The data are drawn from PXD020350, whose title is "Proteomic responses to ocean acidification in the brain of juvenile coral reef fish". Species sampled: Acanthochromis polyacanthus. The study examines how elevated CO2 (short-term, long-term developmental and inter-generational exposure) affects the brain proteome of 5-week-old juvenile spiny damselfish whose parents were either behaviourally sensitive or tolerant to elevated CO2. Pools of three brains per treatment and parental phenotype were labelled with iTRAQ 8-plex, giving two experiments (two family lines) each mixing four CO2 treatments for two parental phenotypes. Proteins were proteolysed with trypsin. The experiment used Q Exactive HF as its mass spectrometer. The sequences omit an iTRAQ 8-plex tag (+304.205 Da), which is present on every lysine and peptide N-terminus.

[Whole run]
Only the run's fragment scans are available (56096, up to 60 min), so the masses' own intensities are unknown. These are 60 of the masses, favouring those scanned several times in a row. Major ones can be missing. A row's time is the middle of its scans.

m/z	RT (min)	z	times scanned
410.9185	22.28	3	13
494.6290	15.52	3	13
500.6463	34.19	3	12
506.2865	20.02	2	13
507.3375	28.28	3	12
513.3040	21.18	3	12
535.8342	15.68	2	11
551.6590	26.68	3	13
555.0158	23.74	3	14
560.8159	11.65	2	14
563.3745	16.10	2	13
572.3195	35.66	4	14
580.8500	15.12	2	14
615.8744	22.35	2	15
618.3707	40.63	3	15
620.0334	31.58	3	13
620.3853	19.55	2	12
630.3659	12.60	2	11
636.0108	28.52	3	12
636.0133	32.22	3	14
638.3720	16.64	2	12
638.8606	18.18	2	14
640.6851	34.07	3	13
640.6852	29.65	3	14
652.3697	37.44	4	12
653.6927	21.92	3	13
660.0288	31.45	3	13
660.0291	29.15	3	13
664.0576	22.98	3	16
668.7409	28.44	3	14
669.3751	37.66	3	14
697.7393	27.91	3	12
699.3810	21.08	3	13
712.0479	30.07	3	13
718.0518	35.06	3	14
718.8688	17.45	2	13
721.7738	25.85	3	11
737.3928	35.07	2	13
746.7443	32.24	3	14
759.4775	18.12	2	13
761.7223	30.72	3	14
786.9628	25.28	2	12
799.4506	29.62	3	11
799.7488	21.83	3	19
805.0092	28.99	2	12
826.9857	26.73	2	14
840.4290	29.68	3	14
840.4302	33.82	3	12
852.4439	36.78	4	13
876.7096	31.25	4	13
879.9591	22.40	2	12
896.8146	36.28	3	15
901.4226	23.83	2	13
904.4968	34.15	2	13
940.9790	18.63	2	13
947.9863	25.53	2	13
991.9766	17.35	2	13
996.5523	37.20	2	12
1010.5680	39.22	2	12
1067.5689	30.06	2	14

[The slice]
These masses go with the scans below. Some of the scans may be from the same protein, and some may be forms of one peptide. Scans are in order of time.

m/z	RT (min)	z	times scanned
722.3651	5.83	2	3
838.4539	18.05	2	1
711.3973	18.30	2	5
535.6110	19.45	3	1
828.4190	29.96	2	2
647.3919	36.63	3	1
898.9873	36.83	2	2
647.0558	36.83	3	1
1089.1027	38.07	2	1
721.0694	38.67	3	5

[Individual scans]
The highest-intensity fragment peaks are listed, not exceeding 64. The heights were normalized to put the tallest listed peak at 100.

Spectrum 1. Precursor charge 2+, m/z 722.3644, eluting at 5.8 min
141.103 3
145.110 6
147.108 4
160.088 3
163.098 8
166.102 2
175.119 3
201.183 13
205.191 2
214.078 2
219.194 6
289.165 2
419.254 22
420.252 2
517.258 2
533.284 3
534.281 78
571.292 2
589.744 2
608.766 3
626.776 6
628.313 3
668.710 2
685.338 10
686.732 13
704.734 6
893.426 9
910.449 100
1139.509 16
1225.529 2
Possible sequences: {"NDPQGGPGQGGR": "99%"}
Source protein: small monomeric GTPase (A0A3Q1FL43)
Ion assignments: 910.449 y10; 534.281 b2; 419.254 b1; 685.338 y8; 893.426 y10-NH3; 175.119 y1; 628.313 y7; 517.258 b2-NH3; 289.165 y3; 571.292 y6

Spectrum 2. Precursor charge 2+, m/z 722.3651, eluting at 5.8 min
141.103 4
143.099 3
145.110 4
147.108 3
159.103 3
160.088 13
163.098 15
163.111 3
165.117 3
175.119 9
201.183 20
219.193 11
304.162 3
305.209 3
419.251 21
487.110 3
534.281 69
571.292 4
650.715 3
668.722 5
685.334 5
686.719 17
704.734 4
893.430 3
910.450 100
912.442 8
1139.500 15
The same precursor as scan 1 and at about the same time. Shared peaks include that scan's b1, b2, y1, y6, y8 and y10.
Possible sequences: {"NDPQGGPGQGGR": "90%"}
Source protein: small monomeric GTPase (A0A3Q1FL43)
Ion assignments: 910.450 y10; 534.281 b2; 419.251 b1; 175.119 y1; 685.334 y8; 571.292 y6; 893.430 y10-NH3; 305.209 whole tag

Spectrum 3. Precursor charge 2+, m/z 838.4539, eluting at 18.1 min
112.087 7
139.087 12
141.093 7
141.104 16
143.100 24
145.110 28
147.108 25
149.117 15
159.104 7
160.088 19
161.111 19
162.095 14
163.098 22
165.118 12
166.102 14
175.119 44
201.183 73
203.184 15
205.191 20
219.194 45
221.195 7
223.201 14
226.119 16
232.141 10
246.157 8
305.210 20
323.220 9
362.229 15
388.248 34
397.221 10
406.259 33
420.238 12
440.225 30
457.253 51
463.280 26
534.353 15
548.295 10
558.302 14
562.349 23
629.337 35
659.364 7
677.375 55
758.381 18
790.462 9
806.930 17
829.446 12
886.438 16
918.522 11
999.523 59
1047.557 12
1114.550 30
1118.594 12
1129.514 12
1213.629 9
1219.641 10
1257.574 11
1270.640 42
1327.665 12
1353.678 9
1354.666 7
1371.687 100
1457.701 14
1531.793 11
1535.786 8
Possible sequences: {"TGVDLQEATPQGR": "90%"}
Source protein: small monomeric GTPase (A0A3Q1FL43)
Ion assignments: 999.523 y9; 677.375 b4; 457.253 y4; 175.119 y1; 1270.640 y12; 629.337 y6; 406.259 b1; 440.225 y4-NH3; 1114.550 y10; 463.280 b2; 562.349 b3; 305.210 whole tag; 758.381 y7; 226.119 internal PQ; 886.438 y8; 534.353 a3; 558.302 y5; 829.446 precursor-H2O++; 1118.594 b8; 1047.557 b7; 918.522 b6; 1219.641 b9; 232.141 y2; 790.462 b5; 1213.629 y11; 112.087 Imm-R-NH3; 659.364 b4-H2O

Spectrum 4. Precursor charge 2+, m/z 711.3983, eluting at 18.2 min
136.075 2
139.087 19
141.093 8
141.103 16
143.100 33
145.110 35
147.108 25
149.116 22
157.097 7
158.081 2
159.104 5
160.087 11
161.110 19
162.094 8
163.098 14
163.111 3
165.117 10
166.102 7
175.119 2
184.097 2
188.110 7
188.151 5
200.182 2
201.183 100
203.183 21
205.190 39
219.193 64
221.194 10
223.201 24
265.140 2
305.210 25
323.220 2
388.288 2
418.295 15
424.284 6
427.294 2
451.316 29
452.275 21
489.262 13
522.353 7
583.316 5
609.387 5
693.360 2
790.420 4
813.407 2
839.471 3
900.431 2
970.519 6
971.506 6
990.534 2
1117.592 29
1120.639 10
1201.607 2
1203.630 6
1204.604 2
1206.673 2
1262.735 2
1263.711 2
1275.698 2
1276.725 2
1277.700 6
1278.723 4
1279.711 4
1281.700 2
Possible sequences: {"FMETSAK": "90%"}
Source protein: small monomeric GTPase (A0A3Q1FL43)
Ion assignments: 451.316 y1; 305.210 whole tag; 452.275 b1; 522.353 y2; 424.284 a1; 970.519 y6; 583.316 b2; 609.387 y3; 839.471 y5; 900.431 b5; 813.407 b4

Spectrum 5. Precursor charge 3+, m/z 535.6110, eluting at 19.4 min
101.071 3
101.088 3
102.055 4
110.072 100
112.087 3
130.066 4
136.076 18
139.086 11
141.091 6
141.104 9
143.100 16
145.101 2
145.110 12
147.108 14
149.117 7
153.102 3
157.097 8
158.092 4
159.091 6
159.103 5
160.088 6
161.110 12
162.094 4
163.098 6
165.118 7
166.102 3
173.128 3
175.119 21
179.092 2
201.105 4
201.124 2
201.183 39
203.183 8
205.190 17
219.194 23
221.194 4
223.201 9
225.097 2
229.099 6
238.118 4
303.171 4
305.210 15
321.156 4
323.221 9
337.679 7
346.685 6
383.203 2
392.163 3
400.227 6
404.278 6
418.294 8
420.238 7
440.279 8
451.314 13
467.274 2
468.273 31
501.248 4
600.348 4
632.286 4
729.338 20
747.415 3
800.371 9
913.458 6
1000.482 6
Possible sequences: {"YHSLAPMYYR": "99%"}
Source protein: small monomeric GTPase (A0A3Q1FL43)
Ion assignments: 110.072 Imm-H; 468.273 b1; 175.119 y1; 729.338 y5; 136.076 Imm-Y; 305.210 whole tag; 800.371 y6; 440.279 a1; 337.679 b3-H2O++; 346.685 b3++; 913.458 y7; 1000.482 y8; 229.099 internal PM; 201.105 internal PM-CO; 632.286 y4; 158.092 y1-NH3; 321.156 y2-NH3; 501.248 y3; 303.171 b2++; 173.128 internal SL-CO; 112.087 Imm-R-NH3; 392.163 internal PMY; 225.097 internal HS; 201.124 internal SL

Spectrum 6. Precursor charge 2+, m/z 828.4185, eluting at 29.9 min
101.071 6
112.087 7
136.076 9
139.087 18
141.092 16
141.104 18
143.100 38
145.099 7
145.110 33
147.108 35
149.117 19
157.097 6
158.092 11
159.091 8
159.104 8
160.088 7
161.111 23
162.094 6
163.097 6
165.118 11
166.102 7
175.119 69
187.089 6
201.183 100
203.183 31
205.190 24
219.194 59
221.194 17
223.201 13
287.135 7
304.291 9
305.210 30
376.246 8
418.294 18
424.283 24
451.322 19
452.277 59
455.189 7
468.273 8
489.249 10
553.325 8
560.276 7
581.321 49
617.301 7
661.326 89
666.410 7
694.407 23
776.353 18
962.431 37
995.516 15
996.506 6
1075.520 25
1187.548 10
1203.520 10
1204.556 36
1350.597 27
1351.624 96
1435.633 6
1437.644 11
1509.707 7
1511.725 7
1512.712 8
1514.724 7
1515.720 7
Possible sequences: {"FEIWDTAGQER": "99%"}
Source protein: small monomeric GTPase (A0A3Q1FL43)
Ion assignments: 661.326 y6; 175.119 y1; 452.277 b1; 581.321 b2; 962.431 y8; 1204.556 y10; 305.210 whole tag; 1075.520 y9; 424.283 a1; 694.407 b3; 776.353 y7; 995.516 b5; 158.092 y1-NH3; 489.249 y4; 1187.548 y10-NH3; 553.325 a2; 159.091 Imm-W; 560.276 y5; 287.135 y2-NH3; 666.410 a3; 112.087 Imm-R-NH3; 101.071 Imm-Q

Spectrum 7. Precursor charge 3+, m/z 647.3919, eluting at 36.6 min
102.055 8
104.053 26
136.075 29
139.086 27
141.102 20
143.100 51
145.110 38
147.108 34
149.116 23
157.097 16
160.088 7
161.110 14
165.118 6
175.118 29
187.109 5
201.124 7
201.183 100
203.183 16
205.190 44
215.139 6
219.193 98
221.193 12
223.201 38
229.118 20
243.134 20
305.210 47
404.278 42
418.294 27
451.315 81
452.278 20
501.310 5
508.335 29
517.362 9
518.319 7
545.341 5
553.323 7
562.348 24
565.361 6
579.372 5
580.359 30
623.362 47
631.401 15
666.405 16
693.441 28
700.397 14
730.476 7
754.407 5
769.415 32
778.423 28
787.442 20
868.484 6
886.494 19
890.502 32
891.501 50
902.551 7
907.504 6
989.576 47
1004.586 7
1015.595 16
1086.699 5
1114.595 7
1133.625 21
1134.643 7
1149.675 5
Possible sequences: {"ISESGLIEILEK as its M+1 isotope": "99%"}
Source protein: Programmed cell death protein 5 (A0A3Q1GFC1)
Ion assignments: 451.315 y1; 891.501 b6; 305.210 whole tag; 580.359 y2; 778.423 b5; 693.441 y3; 418.294 b1; 562.348 y2-H2O; 1133.625 b8; 102.055 Imm-E; 1004.586 b7

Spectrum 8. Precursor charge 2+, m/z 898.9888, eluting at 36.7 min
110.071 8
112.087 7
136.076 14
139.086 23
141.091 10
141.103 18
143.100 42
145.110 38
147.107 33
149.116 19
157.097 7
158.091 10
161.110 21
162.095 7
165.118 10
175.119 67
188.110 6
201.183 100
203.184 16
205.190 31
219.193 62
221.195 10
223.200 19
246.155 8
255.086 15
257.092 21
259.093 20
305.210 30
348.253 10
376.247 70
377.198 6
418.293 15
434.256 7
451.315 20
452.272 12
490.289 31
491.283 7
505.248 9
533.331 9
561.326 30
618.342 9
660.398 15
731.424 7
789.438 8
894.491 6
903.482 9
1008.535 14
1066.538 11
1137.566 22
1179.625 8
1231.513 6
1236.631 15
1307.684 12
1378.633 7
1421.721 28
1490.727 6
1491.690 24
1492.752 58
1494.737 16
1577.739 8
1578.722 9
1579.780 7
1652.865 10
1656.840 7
Possible sequences: {"ANAVENYLIQMAR": "99%"}
Source protein: Programmed cell death protein 5 (A0A3Q1GFC1)
Ion assignments: 376.247 b1; 175.119 y1; 490.289 b2; 561.326 b3; 305.210 whole tag; 1421.721 y12; 1137.566 y9; 660.398 b4; 1236.631 y10; 1008.535 y8; 136.076 Imm-Y; 1307.684 y11; 1066.538 b7; 158.091 y1-NH3; 348.253 a1; 505.248 y4; 533.331 a3; 618.342 y5; 903.482 b6; 246.155 y2; 1179.625 b8; 789.438 b5; 731.424 y6; 112.087 Imm-R-NH3; 894.491 y7; 377.198 y3

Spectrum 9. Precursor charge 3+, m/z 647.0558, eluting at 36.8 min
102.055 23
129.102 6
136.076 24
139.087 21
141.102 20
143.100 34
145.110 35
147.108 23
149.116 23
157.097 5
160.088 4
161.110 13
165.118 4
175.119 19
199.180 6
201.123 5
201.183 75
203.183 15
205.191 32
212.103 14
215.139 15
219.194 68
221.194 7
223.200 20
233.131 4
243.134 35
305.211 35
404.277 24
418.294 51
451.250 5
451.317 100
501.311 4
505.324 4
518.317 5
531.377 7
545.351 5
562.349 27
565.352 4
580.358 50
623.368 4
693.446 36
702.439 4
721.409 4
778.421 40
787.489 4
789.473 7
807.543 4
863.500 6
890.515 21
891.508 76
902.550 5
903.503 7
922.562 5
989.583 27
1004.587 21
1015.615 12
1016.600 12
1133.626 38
Possible sequences: {"ISESGLIEILEK": "99%"}
Source protein: Programmed cell death protein 5 (A0A3Q1GFC1)
Ion assignments: 451.317 y1; 891.508 b6; 418.294 b1; 580.358 y2; 778.421 b5; 1133.626 b8; 693.446 y3; 305.211 whole tag; 562.349 y2-H2O; 102.055 Imm-E; 1004.587 b7; 505.324 b2; 721.409 b4

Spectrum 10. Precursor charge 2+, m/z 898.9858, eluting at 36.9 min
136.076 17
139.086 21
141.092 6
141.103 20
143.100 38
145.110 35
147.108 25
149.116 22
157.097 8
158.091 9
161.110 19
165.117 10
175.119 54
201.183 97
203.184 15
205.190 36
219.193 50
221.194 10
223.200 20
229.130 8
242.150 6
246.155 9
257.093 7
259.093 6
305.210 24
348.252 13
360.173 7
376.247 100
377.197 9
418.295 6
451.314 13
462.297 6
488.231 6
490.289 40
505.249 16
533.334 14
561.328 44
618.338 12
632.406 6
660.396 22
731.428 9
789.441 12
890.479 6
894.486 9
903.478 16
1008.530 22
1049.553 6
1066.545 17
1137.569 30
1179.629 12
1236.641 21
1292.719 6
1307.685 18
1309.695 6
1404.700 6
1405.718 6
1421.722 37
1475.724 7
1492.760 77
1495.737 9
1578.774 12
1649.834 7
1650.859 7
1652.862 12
The same precursor as scan 8 and at about the same time. Recurring here: that scan's y5, y6, y7, y8, y9, y10, y11 and y12.
Possible sequences: {"ANAVENYLIQMAR": "99%"}
Source protein: Programmed cell death protein 5 (A0A3Q1GFC1)
Ion assignments: 376.247 b1; 175.119 y1; 561.328 b3; 490.289 b2; 1421.722 y12; 1137.569 y9; 305.210 whole tag; 1008.530 y8; 660.396 b4; 1236.641 y10; 1307.685 y11; 136.076 Imm-Y; 1066.545 b7; 505.249 y4; 903.478 b6; 533.334 a3; 348.252 a1; 1179.629 b8; 618.338 y5; 789.441 b5; 894.486 y7; 731.428 y6; 377.197 y3; 158.091 y1-NH3; 246.155 y2; 229.130 y2-NH3; 360.173 y3-NH3; 488.231 y4-NH3; 890.479 precursor-NH3++; 1292.719 b9; 462.297 a2; 1404.700 y12-NH3; 632.406 a4; 242.150 internal IQ

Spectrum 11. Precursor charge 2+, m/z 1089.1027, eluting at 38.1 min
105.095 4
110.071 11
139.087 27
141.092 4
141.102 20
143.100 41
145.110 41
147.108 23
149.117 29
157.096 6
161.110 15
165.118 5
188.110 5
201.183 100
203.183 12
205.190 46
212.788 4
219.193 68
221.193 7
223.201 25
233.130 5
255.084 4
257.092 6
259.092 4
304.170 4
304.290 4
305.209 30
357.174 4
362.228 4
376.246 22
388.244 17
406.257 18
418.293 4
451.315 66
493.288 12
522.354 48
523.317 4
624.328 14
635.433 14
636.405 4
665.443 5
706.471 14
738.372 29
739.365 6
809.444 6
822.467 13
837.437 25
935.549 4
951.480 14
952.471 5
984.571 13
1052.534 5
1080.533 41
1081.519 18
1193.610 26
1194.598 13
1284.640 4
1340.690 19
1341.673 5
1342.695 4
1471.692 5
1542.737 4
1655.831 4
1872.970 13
Possible sequences: {"TSMNVNEIFMAIAK": "95%", "TAM[+15.9949]NVNEIFMAIAK": "5%"}
Another sequence also explains some of the peaks.
Source protein: a variant or close relative of small monomeric GTPase (A0A3Q1FL43)
Ion assignments for the first candidate: 451.315 y1; 522.354 y2; 1080.533 b7; 305.209 whole tag; 738.372 b4; 1193.610 b8; 837.437 b5; 406.257 b1; 635.433 y3; 951.480 b6; 706.471 y4; 624.328 b3; 984.571 y6; 493.288 b2; 809.444 a5; 1052.534 a7; 1542.737 b11; 1655.831 b12; 357.174 internal NEI

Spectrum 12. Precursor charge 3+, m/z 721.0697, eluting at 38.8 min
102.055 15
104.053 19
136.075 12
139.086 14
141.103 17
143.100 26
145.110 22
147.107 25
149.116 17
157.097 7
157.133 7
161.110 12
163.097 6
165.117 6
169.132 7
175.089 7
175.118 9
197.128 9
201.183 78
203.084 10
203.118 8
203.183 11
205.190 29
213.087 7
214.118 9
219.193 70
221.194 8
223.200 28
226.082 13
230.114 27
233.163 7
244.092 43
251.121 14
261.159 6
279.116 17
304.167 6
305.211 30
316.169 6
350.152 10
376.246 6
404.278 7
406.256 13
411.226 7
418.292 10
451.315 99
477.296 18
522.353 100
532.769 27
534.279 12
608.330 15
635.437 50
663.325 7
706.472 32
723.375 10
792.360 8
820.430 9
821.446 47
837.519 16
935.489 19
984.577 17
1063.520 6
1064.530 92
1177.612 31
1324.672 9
Possible sequences: {"TAMNVNEIFMAIAK": "99%"}
Source protein: small monomeric GTPase (A0A3Q1FL43)
Ion assignments: 522.353 y2; 451.315 y1; 1064.530 b7; 635.437 y3; 821.446 b5; 244.092 internal NE; 706.472 y4; 1177.612 b8; 305.211 whole tag; 104.053 Imm-M; 935.489 b6; 477.296 b2; 984.577 y6; 279.116 internal FM; 837.519 y5; 102.055 Imm-E; 608.330 b3; 251.121 internal FM-CO; 226.082 internal NE-H2O; 406.256 b1; 350.152 internal FMA; 203.084 internal AM; 214.118 internal NV; 1324.672 b9; 233.163 internal IF-CO; 175.089 internal AM-CO; 261.159 internal IF; 316.169 internal MAI

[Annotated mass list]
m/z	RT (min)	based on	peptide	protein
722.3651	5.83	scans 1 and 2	NDPQGGPGQGGR	small monomeric GTPase (A0A3Q1FL43)
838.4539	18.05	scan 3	TGVDLQEATPQGR	small monomeric GTPase (A0A3Q1FL43)
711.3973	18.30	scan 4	FMETSAK	small monomeric GTPase (A0A3Q1FL43)
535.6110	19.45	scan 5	YHSLAPMYYR	small monomeric GTPase (A0A3Q1FL43)
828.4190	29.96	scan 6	FEIWDTAGQER	small monomeric GTPase (A0A3Q1FL43)
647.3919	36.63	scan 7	ISESGLIEILEK as its M+1 isotope	Programmed cell death protein 5 (A0A3Q1GFC1)
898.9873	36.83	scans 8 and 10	ANAVENYLIQMAR	Programmed cell death protein 5 (A0A3Q1GFC1)
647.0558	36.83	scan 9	ISESGLIEILEK	Programmed cell death protein 5 (A0A3Q1GFC1)
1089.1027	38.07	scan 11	TSMNVNEIFMAIAK	a variant or close relative of small monomeric GTPase (A0A3Q1FL43)
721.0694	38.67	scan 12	TAMNVNEIFMAIAK	small monomeric GTPase (A0A3Q1FL43)

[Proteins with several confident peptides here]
- Scans 1, 2, 3, 4, 5, 6, 11 and 12: 7 peptides of small monomeric GTPase (A0A3Q1FL43) or of its close relatives.
- Scans 7, 8, 9 and 10: 2 peptides of Programmed cell death protein 5 (A0A3Q1GFC1). These scans cover residues 67-79 and 87-98 of its 125 residues.